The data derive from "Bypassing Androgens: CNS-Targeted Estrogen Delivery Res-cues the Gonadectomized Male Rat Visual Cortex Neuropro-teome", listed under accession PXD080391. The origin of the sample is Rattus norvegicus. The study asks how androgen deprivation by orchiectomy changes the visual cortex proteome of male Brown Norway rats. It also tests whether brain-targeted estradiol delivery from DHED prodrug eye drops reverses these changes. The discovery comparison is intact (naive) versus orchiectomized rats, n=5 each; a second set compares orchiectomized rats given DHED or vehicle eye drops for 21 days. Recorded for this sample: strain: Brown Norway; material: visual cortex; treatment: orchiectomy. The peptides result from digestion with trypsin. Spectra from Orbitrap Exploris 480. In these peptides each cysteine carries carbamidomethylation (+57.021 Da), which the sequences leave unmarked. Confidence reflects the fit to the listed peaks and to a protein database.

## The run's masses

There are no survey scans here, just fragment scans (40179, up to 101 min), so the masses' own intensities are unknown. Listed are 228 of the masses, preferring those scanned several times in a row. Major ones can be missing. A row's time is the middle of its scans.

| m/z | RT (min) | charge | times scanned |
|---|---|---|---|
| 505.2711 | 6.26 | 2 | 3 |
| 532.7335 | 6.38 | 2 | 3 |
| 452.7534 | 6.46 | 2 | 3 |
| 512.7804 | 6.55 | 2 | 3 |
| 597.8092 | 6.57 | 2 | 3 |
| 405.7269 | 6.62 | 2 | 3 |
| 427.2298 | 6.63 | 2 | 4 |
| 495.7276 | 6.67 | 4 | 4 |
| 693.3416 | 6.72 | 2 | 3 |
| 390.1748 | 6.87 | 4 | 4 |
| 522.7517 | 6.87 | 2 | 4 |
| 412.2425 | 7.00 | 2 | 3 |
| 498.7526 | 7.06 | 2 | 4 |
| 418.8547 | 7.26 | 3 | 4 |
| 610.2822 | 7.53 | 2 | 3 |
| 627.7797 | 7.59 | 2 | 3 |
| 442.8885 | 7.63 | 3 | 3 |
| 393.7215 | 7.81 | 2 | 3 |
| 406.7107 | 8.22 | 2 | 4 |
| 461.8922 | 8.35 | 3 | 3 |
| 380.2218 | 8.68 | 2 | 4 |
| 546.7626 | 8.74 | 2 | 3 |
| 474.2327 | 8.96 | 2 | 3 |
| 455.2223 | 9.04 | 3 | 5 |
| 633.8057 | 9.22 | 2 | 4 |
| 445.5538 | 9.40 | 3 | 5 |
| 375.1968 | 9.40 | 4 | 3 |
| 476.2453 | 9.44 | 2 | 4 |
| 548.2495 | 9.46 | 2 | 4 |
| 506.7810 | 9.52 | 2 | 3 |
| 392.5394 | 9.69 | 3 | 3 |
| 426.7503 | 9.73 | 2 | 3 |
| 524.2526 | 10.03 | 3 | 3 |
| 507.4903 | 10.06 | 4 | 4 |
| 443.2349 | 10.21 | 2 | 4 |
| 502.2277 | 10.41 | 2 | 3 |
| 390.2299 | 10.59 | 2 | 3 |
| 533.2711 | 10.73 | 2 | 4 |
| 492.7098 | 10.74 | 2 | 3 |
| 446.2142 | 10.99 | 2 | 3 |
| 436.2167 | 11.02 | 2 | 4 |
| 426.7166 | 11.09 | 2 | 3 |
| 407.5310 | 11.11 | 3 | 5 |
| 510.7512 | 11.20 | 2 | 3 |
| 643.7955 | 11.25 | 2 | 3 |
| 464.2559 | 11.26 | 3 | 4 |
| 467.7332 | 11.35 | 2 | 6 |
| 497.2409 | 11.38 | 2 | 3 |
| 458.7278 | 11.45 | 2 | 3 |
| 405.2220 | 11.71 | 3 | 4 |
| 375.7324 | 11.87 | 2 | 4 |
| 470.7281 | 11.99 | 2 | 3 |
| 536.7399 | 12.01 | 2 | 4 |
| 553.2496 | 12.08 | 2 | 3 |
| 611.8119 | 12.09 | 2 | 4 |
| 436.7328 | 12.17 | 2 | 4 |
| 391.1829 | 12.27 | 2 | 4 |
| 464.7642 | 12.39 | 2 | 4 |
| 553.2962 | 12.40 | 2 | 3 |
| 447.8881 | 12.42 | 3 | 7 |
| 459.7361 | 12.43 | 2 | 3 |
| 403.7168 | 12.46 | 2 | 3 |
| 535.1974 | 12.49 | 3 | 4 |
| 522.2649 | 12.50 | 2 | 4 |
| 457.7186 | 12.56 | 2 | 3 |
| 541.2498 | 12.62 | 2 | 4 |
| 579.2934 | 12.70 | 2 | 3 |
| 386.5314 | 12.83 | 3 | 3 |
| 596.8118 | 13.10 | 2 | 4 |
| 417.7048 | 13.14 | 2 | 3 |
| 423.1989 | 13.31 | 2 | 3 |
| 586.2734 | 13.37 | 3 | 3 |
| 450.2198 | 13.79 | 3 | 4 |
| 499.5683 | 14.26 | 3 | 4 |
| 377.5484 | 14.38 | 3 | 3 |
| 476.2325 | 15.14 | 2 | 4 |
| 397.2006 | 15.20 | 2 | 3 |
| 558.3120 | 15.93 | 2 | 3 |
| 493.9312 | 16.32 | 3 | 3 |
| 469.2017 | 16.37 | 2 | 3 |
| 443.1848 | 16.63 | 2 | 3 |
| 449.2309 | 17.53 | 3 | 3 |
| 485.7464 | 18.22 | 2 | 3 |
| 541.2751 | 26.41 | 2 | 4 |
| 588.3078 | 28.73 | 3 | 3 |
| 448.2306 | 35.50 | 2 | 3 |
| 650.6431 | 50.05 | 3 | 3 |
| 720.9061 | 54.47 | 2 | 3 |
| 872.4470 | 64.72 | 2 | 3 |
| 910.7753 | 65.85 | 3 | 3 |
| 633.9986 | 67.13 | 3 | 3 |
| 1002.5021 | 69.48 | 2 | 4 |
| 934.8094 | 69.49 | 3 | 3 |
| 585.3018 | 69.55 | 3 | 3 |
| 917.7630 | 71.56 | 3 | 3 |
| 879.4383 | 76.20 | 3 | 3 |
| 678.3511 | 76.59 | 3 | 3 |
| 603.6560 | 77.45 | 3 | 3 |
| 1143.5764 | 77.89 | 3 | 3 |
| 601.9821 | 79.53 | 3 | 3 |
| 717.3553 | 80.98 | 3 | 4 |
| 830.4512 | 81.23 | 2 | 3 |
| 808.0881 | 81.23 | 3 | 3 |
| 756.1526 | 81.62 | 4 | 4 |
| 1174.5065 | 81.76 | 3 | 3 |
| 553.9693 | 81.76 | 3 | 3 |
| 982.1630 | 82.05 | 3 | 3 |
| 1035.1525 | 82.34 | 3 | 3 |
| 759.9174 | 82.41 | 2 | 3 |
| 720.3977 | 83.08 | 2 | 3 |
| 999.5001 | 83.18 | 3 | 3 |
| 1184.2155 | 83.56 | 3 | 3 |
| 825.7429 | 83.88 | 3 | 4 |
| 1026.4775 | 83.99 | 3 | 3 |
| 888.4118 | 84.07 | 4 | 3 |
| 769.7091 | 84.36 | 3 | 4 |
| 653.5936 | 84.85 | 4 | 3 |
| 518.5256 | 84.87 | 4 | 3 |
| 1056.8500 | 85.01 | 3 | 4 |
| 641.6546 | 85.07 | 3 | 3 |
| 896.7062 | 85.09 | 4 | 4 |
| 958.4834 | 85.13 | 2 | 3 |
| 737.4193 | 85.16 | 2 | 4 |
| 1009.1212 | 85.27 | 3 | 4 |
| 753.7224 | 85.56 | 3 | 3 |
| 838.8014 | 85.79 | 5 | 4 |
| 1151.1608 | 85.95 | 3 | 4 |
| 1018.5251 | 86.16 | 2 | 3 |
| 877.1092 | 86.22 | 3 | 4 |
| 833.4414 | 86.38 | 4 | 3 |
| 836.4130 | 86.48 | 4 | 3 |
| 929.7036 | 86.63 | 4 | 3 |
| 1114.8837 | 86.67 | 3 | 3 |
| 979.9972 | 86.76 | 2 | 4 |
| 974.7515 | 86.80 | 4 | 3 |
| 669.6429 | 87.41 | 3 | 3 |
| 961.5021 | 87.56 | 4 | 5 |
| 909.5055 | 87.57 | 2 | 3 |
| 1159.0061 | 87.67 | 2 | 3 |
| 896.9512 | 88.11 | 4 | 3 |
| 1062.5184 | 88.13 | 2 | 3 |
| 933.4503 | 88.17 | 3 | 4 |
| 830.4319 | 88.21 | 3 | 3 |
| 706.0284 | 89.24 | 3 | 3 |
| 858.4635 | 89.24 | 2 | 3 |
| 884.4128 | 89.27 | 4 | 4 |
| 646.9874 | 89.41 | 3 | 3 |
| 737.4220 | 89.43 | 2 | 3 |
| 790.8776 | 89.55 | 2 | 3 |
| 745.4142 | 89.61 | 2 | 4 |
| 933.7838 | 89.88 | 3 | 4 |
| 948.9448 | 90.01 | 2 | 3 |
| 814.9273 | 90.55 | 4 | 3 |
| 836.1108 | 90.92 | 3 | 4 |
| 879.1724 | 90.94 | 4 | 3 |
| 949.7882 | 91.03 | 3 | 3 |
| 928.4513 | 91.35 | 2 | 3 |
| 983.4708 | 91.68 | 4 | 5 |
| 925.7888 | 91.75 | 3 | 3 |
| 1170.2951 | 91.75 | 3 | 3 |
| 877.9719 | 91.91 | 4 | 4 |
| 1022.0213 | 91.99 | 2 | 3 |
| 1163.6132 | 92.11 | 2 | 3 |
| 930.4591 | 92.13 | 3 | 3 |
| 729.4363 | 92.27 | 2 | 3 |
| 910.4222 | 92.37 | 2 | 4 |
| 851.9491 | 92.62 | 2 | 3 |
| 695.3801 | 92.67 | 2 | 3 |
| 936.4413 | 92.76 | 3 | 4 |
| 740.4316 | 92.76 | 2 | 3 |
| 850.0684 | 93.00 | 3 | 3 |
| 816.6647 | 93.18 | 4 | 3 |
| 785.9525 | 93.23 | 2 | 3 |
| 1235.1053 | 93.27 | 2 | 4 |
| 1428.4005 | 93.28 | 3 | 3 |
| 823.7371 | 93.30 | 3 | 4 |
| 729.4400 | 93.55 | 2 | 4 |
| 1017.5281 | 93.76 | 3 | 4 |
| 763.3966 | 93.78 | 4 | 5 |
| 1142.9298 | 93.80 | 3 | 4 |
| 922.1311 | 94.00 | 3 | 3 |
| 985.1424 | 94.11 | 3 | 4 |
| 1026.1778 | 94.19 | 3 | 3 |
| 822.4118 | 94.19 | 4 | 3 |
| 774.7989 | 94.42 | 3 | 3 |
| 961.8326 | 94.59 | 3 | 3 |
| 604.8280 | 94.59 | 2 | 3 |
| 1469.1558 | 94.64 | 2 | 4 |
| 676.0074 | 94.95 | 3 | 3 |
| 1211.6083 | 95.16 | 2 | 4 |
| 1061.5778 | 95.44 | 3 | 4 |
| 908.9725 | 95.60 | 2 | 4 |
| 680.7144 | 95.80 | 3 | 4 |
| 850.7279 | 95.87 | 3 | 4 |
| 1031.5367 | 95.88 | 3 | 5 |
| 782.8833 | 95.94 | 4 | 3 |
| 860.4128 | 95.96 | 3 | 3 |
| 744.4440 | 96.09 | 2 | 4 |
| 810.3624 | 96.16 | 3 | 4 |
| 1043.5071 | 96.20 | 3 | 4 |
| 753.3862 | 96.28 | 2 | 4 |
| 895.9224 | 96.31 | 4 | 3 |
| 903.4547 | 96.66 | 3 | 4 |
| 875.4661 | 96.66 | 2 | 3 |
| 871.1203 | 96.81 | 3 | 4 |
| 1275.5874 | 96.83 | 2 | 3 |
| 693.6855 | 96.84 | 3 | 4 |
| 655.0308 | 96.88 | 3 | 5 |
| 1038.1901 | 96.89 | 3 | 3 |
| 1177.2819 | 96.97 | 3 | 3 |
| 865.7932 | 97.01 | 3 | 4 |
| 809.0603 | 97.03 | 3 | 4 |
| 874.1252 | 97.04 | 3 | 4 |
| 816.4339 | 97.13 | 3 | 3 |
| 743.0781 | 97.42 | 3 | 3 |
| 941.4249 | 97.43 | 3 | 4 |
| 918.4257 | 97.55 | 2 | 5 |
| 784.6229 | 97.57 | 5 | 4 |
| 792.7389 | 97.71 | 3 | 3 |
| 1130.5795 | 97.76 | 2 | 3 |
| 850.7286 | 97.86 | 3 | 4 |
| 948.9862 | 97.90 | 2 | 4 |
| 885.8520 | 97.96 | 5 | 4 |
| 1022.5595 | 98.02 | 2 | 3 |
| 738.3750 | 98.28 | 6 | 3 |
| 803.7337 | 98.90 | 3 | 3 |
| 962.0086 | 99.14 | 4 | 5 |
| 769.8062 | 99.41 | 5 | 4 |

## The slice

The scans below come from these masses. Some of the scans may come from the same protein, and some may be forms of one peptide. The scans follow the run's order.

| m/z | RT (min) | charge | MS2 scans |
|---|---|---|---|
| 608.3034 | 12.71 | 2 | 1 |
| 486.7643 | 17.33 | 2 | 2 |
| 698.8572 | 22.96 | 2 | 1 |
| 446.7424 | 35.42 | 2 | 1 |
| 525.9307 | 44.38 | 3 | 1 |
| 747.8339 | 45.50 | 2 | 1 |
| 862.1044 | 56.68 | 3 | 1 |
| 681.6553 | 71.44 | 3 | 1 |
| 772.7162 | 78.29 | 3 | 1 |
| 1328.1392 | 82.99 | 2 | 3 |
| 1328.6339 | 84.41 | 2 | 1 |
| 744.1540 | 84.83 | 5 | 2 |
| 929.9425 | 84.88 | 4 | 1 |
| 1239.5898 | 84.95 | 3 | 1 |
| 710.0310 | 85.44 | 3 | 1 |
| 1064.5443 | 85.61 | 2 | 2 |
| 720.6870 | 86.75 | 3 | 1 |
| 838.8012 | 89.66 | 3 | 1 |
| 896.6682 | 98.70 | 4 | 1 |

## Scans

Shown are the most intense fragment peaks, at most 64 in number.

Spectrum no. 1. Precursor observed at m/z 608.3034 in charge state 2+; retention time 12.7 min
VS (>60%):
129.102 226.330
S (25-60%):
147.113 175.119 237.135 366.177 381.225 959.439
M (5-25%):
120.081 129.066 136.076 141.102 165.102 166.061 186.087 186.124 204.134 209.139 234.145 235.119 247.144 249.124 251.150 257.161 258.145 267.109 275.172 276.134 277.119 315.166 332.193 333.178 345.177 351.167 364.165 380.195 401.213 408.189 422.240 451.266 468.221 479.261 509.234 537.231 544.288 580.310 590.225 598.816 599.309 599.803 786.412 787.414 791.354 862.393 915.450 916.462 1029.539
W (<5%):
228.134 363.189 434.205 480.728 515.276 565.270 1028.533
Assigned peaks: y1 175.119, b2 186.124, b3 257.161, y7 791.354, y8 862.393, y9 959.439
Rank 1: GKAPAGEATEER
Posterior probability: 0.90
Another precursor seems to contribute: GKLEEQKPER/2 at m/z 607.33, with y3 401.213, y6 786.412, y7 915.450, y8 1028.533

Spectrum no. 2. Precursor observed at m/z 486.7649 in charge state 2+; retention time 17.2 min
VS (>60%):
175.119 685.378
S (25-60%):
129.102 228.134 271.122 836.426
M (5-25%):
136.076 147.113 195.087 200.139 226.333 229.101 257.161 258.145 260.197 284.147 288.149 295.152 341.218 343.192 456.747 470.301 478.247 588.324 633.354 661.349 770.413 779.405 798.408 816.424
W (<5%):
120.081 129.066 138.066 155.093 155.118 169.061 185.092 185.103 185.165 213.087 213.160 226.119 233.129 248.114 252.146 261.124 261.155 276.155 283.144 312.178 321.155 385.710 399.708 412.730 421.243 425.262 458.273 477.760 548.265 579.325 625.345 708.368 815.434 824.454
Assigned peaks: imm. Y 136.076, y1 175.119, int PY-CO 233.129, int PY 261.124, b2-NH3 271.122, b2 288.149, y2-NH3 295.152, y2 312.178, y5++ 343.192, b6++ 399.708, y6-NH3++ 412.730, y6++ 421.243, y3 425.262, precursor-H2O++ 477.760, precursor-NH3++ 478.247, b4 548.265, y4 588.324, a5 633.354, b5 661.349, y5 685.378, a6 770.413, b6 798.408, y6-NH3 824.454
Rank 1: MRPYIHR
Posterior probability: 0.99

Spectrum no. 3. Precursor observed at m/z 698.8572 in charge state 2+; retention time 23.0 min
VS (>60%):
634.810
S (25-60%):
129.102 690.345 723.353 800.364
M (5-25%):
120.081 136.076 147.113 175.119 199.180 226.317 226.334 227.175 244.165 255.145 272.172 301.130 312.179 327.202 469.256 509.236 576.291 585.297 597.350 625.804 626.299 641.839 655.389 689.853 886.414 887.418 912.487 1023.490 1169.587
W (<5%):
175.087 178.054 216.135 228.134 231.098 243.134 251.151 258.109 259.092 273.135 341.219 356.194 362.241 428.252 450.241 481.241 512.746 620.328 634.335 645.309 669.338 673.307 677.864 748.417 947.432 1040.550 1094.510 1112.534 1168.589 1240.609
Assigned peaks: imm. F 120.081, y1-H2O 129.102, y1 147.113, y4 597.350, b10++ 625.804, precursor-H2O++ 689.853, precursor-NH3++ 690.345, b7 800.364, b8 947.432, b9 1094.510, y10 1240.609
Rank 1: RQNGQTDFFRK
Posterior probability: 0.99
Another precursor seems to contribute: LLEQYKEESKK/2 at m/z 697.88, with b2 227.175, y3 362.241, y5 620.328, y6 748.417, y9 1168.589

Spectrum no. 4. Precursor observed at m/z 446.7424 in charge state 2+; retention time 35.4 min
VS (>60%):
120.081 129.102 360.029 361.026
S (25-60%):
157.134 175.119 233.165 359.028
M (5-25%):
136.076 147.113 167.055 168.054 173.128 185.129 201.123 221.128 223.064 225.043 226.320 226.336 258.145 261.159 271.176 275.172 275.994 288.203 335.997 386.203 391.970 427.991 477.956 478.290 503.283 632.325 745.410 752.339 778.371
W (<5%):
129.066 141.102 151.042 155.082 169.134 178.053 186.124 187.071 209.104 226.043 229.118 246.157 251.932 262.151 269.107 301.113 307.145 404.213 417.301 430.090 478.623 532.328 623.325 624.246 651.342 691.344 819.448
Assigned peaks: imm. F 120.081, y1-H2O 129.102, y1 147.113, a2 233.165, y2-NH3 258.145, b2 261.159, y2 275.172, y3-H2O 386.203, y3 404.213, y4 503.283, y5 632.325, y6 745.410
Rank 1: FLEVEQK
Posterior probability: 0.99

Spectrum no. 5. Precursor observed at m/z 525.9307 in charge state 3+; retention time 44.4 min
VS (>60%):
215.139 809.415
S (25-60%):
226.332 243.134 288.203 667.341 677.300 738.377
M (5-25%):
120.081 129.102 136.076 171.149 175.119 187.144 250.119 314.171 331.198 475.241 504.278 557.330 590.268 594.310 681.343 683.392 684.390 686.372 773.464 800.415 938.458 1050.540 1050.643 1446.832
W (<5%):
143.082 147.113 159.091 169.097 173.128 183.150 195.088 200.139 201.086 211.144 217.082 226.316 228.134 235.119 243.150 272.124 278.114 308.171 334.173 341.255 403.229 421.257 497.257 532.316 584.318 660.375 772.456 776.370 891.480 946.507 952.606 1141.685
Assigned peaks: imm. W 159.091, y1 175.119, b3 341.255, y3 475.241, b5 557.330, y4 590.268, y5 677.300, b6 686.372, y6 776.370, b7 800.415
Rank 1: KLVTDENVSDNWR
Posterior probability: 0.90

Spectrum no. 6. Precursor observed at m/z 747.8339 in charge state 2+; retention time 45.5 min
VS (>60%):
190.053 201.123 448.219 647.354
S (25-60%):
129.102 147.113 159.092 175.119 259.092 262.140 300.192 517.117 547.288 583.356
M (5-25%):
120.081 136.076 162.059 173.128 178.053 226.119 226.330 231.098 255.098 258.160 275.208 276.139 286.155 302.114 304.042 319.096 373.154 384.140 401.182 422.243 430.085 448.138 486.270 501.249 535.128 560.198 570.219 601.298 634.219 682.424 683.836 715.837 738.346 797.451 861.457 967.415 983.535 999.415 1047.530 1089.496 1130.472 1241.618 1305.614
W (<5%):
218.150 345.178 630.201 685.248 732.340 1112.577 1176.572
Assigned peaks: y1-H2O 129.102, y1 147.113, imm. W 159.092, a1 162.059, b1 190.053, b2-CH4SO 255.098, y2 275.208, b2 319.096, int PQM(ox) 373.154, b3-CH4SO 384.140, int WDV 401.182, y3 422.243, b3 448.138, int PQM(ox)K 501.249, int EEWD 560.198, b4-CH4SO 570.219, y5-CH4SO 583.356, b4 634.219, y5 647.354, y6-CH4SO 682.424, b5-CH4SO 685.248, precursor-CH4SO++ 715.837, y7-CH4SO 797.451, y7 861.457, y8-CH4SO 983.535, y8 1047.530, y9-CH4SO 1112.577, y9 1176.572, y10-CH4SO 1241.618, y10 1305.614
Rank 1: (ac)-M(ox)EEWDVPQM(ox)KK
Posterior probability: 0.99

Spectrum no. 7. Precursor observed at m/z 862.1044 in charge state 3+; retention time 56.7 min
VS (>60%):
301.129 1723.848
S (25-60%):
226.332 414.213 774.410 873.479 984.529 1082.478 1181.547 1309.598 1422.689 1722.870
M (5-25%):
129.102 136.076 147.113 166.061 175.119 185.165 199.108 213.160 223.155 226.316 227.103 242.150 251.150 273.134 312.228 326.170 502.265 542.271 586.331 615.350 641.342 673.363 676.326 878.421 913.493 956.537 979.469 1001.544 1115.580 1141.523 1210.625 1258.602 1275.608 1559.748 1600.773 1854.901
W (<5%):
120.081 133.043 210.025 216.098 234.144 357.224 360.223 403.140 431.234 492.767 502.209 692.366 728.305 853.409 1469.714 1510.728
Assigned peaks: imm. C(cam) 133.043, y1 175.119, int LGA 242.150, int PEV 326.170, b3 357.224, int CNQ 403.140, b10++ 492.767, int VCNQ 502.209, y5 586.331, y6 673.363, int PEVCNQ 728.305, y7 774.410, y8 873.479, b9 913.493, a10 956.537, b10 984.529, y9 1001.544, y10 1115.580, b12 1210.625, y11 1275.608, b14 1469.714, y14 1600.773
Rank 1: LSRPGMTLGAPEVCNQVTSPQSVR
Posterior probability: 0.99

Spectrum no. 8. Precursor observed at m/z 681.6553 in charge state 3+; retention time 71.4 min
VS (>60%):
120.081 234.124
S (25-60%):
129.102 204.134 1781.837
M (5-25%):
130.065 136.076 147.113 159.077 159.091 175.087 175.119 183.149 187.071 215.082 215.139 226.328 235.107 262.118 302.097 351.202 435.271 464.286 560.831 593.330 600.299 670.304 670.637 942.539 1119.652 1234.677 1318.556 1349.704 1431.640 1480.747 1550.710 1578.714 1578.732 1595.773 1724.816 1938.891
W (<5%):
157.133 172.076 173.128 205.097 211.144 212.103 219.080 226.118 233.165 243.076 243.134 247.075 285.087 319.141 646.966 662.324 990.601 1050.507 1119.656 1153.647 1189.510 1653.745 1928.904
Assigned peaks: imm. F 120.081, y1-H2O 129.102, y1 147.113, int GE-CO 159.077, int GE 187.071, y2 204.134, int FG 205.097, int EL-CO 215.139, int DM-CO 219.080, a2 234.124, int EL 243.134, int DM 247.075, b2 262.118, int GED 302.097, b3 319.141, y3 351.202, y4 464.286, y5 593.330, y8 990.601, y9 1119.652, y10 1234.677, y11 1349.704, y12 1480.747, y13-NH3 1578.732, y13 1595.773, y14 1724.816, y15 1781.837, y16 1928.904
Rank 1: NFGEDMDDERLKELFGK
Posterior probability: 0.99

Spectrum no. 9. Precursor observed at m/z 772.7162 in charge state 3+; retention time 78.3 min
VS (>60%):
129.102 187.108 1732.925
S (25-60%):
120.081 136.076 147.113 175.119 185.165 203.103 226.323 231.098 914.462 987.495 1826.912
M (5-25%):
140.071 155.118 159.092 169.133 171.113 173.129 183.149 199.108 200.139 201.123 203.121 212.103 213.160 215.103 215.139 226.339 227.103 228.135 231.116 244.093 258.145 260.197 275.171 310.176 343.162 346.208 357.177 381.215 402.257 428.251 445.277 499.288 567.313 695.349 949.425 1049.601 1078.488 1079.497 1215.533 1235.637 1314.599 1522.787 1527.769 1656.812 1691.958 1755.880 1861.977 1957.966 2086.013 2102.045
Assigned peaks: imm. F 120.081, y1 175.119, a2 187.108, b2 215.103, b3 343.162, int VEQ 357.177, y3 402.257, y16++ 987.495, y12 1527.769, y13 1656.812, y14 1755.880, y15 1826.912, y17 2102.045
Rank 1: DVQFAVEQVLQEEHFDARR
Posterior probability: 0.90

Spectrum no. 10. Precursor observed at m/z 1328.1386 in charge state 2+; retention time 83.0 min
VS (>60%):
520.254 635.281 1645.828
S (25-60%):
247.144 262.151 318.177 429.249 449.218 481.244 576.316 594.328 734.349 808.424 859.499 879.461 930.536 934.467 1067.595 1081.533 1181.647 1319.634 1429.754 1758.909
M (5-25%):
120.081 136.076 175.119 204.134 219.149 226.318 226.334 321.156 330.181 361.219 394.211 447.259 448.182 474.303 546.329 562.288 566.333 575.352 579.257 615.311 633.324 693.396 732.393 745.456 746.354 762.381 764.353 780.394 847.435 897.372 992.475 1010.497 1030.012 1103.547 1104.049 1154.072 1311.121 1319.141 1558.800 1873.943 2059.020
Assigned peaks: imm. F 120.081, imm. Y 136.076, y1 175.119, y2 262.151, y3 361.219, int FGQD 448.182, y4 474.303, y5 575.352, b6-H2O 579.257, y7 745.456, y8 859.499, b9 897.372, y9 930.536, y19++ 1030.012, y10 1067.595, y20++ 1103.547, y20++ isotope 1104.049, y21++ 1154.072, y11 1181.647, precursor-H2O++ 1319.141, precursor-NH3++ 1319.634, y13 1429.754, y14 1558.800, y15 1645.828, y16 1758.909, y17 1873.943, y19 2059.020
Rank 1: GAGYTFGQDISETFNHANGLTLVSR
Posterior probability: 0.99

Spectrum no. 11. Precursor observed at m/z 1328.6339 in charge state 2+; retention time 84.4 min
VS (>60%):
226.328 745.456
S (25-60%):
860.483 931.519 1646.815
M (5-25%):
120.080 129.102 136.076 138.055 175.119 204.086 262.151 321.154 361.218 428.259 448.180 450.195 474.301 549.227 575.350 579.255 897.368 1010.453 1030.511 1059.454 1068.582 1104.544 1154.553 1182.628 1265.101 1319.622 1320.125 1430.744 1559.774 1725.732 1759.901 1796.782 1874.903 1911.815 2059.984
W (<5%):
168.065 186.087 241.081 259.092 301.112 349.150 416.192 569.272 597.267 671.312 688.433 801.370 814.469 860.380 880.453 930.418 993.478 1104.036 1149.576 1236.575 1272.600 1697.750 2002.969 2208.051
Relative to scan 10, the neutral mass is about 0.99 Da heavier. Recurring here: that scan's b9, y1, y2, y3, y4, y5 and y7. Shifted by that mass: that scan's y8 to 860.483, y9 to 931.519, y10 to 1068.582, y11 to 1182.628, y13 to 1430.744.
Assigned peaks: imm. F 120.080, imm. Y 136.076, y1 175.119, b3 186.087, y2 262.151, int GQD 301.112, a4 321.154, b4 349.150, y3 361.218, int FGQD 448.180, b5 450.195, y4 474.301, a6 569.272, y5 575.350, b6-H2O 579.255, b6 597.267, y6 688.433, y7 745.456, y8 860.483, y16++ 880.453, b9 897.368, y9 931.519, y18-NH3++ 993.478, b10 1010.453, y19++ 1030.511, y10 1068.582, y20++ 1104.036, y20++ isotope 1104.544, y21++ 1154.553, y11 1182.628, precursor-H2O++ 1319.622, precursor-NH3++ 1320.125, y13 1430.744, y14 1559.774, y15 1646.815, a16 1697.750, b16 1725.732, y16 1759.901, b17 1796.782, y17 1874.903, b18 1911.815, y18 2002.969, y19 2059.984
Rank 1: GAGYTFGQDISETFNHAN(deam)GLTLVSR
Posterior probability: 0.99

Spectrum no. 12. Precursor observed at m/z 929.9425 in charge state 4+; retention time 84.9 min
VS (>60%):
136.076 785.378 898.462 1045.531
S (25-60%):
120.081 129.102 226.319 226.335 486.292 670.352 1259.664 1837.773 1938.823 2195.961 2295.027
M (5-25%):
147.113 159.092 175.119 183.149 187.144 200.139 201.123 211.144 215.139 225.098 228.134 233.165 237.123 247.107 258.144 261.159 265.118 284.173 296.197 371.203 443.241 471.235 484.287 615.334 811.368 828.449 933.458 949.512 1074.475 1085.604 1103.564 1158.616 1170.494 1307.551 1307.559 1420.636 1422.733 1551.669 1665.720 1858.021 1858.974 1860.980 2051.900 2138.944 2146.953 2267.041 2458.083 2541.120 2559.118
Assigned peaks: imm. F 120.081, y1-H2O 129.102, imm. Y 136.076, y1 147.113, int TL-CO 187.144, int LS 201.123, int TL 215.139, int SH 225.098, int IF-CO 233.165, int YT-CO 237.123, int YT-H2O 247.107, int LSG 258.144, int IF 261.159, int YT 265.118, y2 284.173, y3 371.203, a4 443.241, b4 471.235, y4 484.287, y6 670.352, y7 785.378, b7 811.368, y8 898.462, y9 1045.531, y10 1158.616, b10 1170.494, y11 1259.664, b11 1307.559, b12 1420.636, y12 1422.733, b13 1551.669, b14 1665.720, b16 1837.773, b17 1938.823, b18 2051.900, b19 2138.944, b20 2195.961, a21 2267.041, b21 2295.027, b22 2458.083, b23-H2O 2541.120, b23 2559.118
Rank 1: VFSHPQDCAQHLMNGDTLSGVYTIFLN(deam)GELSHK
Posterior probability: 0.99

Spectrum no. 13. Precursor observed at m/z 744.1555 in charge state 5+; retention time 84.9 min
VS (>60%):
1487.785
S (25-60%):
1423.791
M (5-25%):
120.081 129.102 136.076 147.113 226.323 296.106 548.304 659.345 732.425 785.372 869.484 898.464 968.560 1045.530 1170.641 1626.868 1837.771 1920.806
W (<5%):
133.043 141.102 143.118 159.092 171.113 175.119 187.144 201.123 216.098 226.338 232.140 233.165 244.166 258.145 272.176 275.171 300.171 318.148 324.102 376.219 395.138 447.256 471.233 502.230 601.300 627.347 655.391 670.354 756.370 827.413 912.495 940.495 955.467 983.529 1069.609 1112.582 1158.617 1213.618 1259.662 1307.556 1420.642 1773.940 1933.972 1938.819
The same neutral mass as scan 12, in a different charge state and at about the same time. Recurring here: that scan's b17, y1, y6, y7, y8, y9, y10 and y11.
Assigned peaks: imm. F 120.081, y1-H2O 129.102, imm. C(cam) 133.043, imm. Y 136.076, y1 147.113, int LSG 258.145, b4 471.233, y6 670.354, y7 785.372, y8 898.464, y17++ 940.495, y9 1045.530, y10 1158.617, y11 1259.662, b11 1307.556, b12 1420.642, b16 1837.771, b17-H2O 1920.806, b17 1938.819
Rank 1: VFSHPQDCAQHLMNGDTLSGVYTIFLN(deam)GELSHK
Posterior probability: 0.90

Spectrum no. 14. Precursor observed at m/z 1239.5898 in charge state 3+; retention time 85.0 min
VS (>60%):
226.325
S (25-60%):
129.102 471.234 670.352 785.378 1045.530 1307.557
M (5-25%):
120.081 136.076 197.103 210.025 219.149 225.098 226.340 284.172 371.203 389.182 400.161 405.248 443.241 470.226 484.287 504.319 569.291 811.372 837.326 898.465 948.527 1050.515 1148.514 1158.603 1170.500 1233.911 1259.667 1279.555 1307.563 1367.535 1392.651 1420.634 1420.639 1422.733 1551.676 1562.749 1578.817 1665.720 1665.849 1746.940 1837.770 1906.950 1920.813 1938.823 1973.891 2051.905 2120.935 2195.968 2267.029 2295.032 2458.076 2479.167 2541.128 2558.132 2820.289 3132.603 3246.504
The same neutral mass as scan 13, in a different charge state and at about the same time. Recurring here: that scan's b16, b17, y6, y7, y8, y9, y10 and y11.
Assigned peaks: imm. F 120.081, y1-H2O 129.102, imm. Y 136.076, int SH-CO 197.103, a2 219.149, int SH 225.098, y2 284.172, y3 371.203, a4 443.241, b4 471.234, y4 484.287, y6 670.352, y7 785.378, b7 811.372, y8 898.465, y9 1045.530, y10 1158.603, b10 1170.500, precursor-NH3+++ 1233.911, y11 1259.667, a11 1279.555, b11 1307.557, a12 1392.651, b12 1420.639, y12 1422.733, b13 1551.676, y14 1578.817, b14 1665.720, y15 1665.849, b16 1837.770, b17-H2O 1920.813, b17 1938.823, b18 2051.905, b19-H2O 2120.935, b20 2195.968, a21 2267.029, b21 2295.032, b22 2458.076, b23-H2O 2541.128, y29 3246.504
Rank 1: VFSHPQDCAQHLMNGDTLSGVYTIFLN(deam)GELSHK
Posterior probability: 0.99

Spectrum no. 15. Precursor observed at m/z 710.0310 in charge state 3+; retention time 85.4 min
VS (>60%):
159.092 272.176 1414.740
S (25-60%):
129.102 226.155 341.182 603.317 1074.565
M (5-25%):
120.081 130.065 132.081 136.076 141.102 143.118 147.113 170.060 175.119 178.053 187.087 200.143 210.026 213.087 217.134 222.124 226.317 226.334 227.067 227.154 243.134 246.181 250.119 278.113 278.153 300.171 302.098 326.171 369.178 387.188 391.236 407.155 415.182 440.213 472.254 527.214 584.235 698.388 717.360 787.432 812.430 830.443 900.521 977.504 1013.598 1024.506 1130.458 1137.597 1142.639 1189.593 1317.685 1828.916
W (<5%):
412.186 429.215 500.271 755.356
Assigned peaks: imm. F 120.081, y1-H2O 129.102, y1 147.113, imm. W 159.092, int DP 213.087, int PK 226.155, int IE 243.134, a2 272.176, y2 278.153, b2 300.171, int EDG 302.098, int PDL 326.171, int PKD 341.182, y3 391.236, int IEDG 415.182, b3 429.215, int LNPD 440.213, int PFLN 472.254, y5 603.317, int PKDPFL 698.388, y6 717.360, y7-H2O 812.430, y7 830.443, y8 977.504, y9 1074.565, y10 1189.593, y11 1317.685, y12 1414.740, y16 1828.916
Rank 1: WIEDGIPKDPFLNPDLMK
Posterior probability: 0.99

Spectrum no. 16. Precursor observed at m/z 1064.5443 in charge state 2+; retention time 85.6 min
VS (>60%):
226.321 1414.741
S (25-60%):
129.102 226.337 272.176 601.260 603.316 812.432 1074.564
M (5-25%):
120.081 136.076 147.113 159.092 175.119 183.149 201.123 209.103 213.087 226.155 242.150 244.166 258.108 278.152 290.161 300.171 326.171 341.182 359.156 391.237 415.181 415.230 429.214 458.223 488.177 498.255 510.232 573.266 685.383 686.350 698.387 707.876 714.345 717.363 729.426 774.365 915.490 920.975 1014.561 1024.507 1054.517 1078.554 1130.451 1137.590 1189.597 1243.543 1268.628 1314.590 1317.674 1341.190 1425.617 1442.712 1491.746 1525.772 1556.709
The same neutral mass as scan 15, at another charge and at about the same time. The peaks in common include scan 15's y2, y3, y5, y6, y9, y10, y11 and y12.
Assigned peaks: imm. F 120.081, y1-H2O 129.102, y1 147.113, imm. W 159.092, int DP 213.087, int PK 226.155, a2 272.176, y2 278.152, b2 300.171, int PDL 326.171, int PKD 341.182, y3 391.237, int IEDG 415.181, b3 429.214, a5 573.266, b5 601.260, y5 603.316, a6 686.350, int PKDPFL 698.387, y12++ 707.876, b6 714.345, y6 717.363, y7-H2O 812.432, b9 1054.517, y9 1074.564, y10 1189.597, y11 1317.674, y12 1414.741, b13 1525.772
Rank 1: WIEDGIPKDPFLNPDLMK
Posterior probability: 0.99

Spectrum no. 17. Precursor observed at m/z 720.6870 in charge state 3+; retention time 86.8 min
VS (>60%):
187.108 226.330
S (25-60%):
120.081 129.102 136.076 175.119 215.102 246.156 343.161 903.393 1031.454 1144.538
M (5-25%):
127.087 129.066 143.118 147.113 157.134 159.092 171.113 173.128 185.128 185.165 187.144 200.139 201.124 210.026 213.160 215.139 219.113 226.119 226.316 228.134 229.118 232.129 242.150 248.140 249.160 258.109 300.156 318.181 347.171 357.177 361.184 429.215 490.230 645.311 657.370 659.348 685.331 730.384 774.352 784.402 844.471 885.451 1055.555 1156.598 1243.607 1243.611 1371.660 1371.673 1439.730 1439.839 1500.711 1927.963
Relative to scan 9, the neutral mass is about 156.09 Da lighter. The peaks in common include that scan's b2, b3 and y1. Shifted by that mass: that scan's y12 to 1371.660 (y11 here), y13 to 1500.711 (y12 here).
Assigned peaks: imm. F 120.081, int AV-CO 143.118, int AV 171.113, y1 175.119, int VL-CO 185.165, a2 187.108, int VQ-CO 200.139, int VE-CO 201.124, int VL 213.160, b2 215.102, int FA 219.113, int VQ 228.134, int VE 229.118, int LQ 242.150, y2 246.156, int EQ 258.109, int AVE 300.156, int FAV 318.181, b3 343.161, int QFA 347.171, int VEQ 357.177, y3 361.184, b4 490.230, y5 645.311, y6 774.352, y7 903.393, y8 1031.454, y9 1144.538, y10 1243.607, y11 1371.660, y12 1500.711
Rank 1: DVQFAVEQVLQEEHFDAR
Posterior probability: 0.90

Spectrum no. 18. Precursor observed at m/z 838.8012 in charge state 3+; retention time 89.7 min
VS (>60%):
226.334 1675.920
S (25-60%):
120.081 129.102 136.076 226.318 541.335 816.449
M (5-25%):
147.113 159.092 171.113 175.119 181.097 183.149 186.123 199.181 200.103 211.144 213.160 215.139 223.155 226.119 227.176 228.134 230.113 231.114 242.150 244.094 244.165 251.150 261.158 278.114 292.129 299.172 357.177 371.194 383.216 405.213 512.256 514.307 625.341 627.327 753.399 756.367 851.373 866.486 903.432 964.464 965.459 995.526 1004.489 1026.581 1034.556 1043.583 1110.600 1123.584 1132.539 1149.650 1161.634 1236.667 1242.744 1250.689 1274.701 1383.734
Assigned peaks: imm. F 120.081, y1-H2O 129.102, y1 147.113, a2 199.181, b2 227.176, y5 541.335, y10 1026.581, b9 1043.583
Rank 1: LLTIDKDLMVAQFSTPSLPPSLK
Posterior probability: 0.60
Another precursor seems to contribute: HLNYVEFTQFLQELQLEHAR/3 at m/z 839.10, with y1 175.119, b2 251.150, y3 383.216, y4 512.256, y5 625.341, b5 627.327, y6 753.399, b6 756.367, y7 866.486, b7 903.432, y8 995.526, b8 1004.489, y9 1123.584, b9 1132.539, y10 1236.667, y11 1383.734

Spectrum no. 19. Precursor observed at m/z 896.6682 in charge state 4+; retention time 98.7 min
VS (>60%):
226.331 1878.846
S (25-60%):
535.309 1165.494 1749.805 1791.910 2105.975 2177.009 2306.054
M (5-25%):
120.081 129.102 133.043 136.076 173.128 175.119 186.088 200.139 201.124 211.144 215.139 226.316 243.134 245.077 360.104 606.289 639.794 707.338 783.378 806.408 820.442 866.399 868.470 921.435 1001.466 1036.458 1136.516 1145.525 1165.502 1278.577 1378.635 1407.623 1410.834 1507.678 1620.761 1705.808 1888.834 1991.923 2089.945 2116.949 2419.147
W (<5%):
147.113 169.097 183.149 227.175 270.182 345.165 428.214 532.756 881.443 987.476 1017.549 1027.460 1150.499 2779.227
Assigned peaks: imm. F 120.081, imm. Y 136.076, int TV-CO 173.128, y1 175.119, int AN 186.088, b2 200.139, int TV 201.124, int EI-CO 215.139, int EI 243.134, int DE 245.077, b6-H2O++ 345.165, int DDE 360.104, int IEAN 428.214, y9++ 532.756, y4 535.309, b5 606.289, b11++ 639.794, b6 707.338, b7 806.408, y7 820.442, y15-H2O++ 866.399, b8 921.435, b9 1036.458, b10 1165.502, b11 1278.577, y12 1378.635, b12 1407.623, y13 1507.678, y14 1620.761, y15 1749.805, y16 1878.846, y17 1991.923, y18 2105.975, y19 2177.009, y20 2306.054, y21 2419.147
Rank 1: KADYQTVDDEIEANIEEIEANEEDIGDGFRR
Posterior probability: 0.90

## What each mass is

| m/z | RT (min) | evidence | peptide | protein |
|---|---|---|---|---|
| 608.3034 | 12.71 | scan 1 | GKAPAGEATEER | Plch2 |
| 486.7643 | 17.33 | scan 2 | MRPYIHR | Tnr |
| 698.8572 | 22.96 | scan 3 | RQNGQTDFFRK | Tnr |
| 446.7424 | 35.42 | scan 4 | FLEVEQK | Plch2 |
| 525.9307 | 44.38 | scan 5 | KLVTDENVSDNWR | Acp1 |
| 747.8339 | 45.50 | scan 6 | (ac)-M(ox)EEWDVPQM(ox)KK | Gng13 |
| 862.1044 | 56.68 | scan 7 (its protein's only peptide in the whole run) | LSRPGMTLGAPEVCNQVTSPQSVR | R3hdm2 (rests on one peptide) |
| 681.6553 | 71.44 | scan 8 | NFGEDMDDERLKELFGK | Pabpc1 |
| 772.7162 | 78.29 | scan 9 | DVQFAVEQVLQEEHFDARR | Apeh |
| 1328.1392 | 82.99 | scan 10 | GAGYTFGQDISETFNHANGLTLVSR | Ppp2ca (or a close relative) |
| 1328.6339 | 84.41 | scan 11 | GAGYTFGQDISETFNHAN(deam)GLTLVSR | Ppp2ca (or a close relative) |
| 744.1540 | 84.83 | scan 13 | VFSHPQDCAQHLMNGDTLSGVYTIFLN(deam)GELSHK | Tnr |
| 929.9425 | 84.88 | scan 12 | VFSHPQDCAQHLMNGDTLSGVYTIFLN(deam)GELSHK | Tnr |
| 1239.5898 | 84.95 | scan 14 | VFSHPQDCAQHLMNGDTLSGVYTIFLN(deam)GELSHK | Tnr |
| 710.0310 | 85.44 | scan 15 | WIEDGIPKDPFLNPDLMK | Gng13 |
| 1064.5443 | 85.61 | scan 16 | WIEDGIPKDPFLNPDLMK | Gng13 |
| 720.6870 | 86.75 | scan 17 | DVQFAVEQVLQEEHFDAR | Apeh |
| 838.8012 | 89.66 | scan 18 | LLTIDKDLMVAQFSTPSLPPSLK (uncertain) | Apeh, if the peptide is right |
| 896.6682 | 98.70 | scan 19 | KADYQTVDDEIEANIEEIEANEEDIGDGFRR | Capn2 |

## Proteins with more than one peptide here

- Scans 1 and 4: 2 peptides of Phosphoinositide phospholipase C (Plch2, A0A8I6GE85). These scans cover residues 345-351 and 1073-1084 of its 1243 residues.
- Scans 2, 3, 12, 13 and 14: 3 peptides of Tenascin-R (Tnr, Q05546). These scans cover residues 1129-1161, 1181-1191 and 1338-1344 of its 1356 residues.
- Scans 6, 15 and 16: 2 peptides of G protein subunit gamma 13 (Gng13, G3V8Y0). These scans cover residues 1-11 and 37-54 of its 67 residues.
- Scans 9 and 17: 2 peptides of Acylamino-acid-releasing enzyme (Apeh, P13676). These scans cover residues 562-580 of its 732 residues. Scan 18 may belong here too.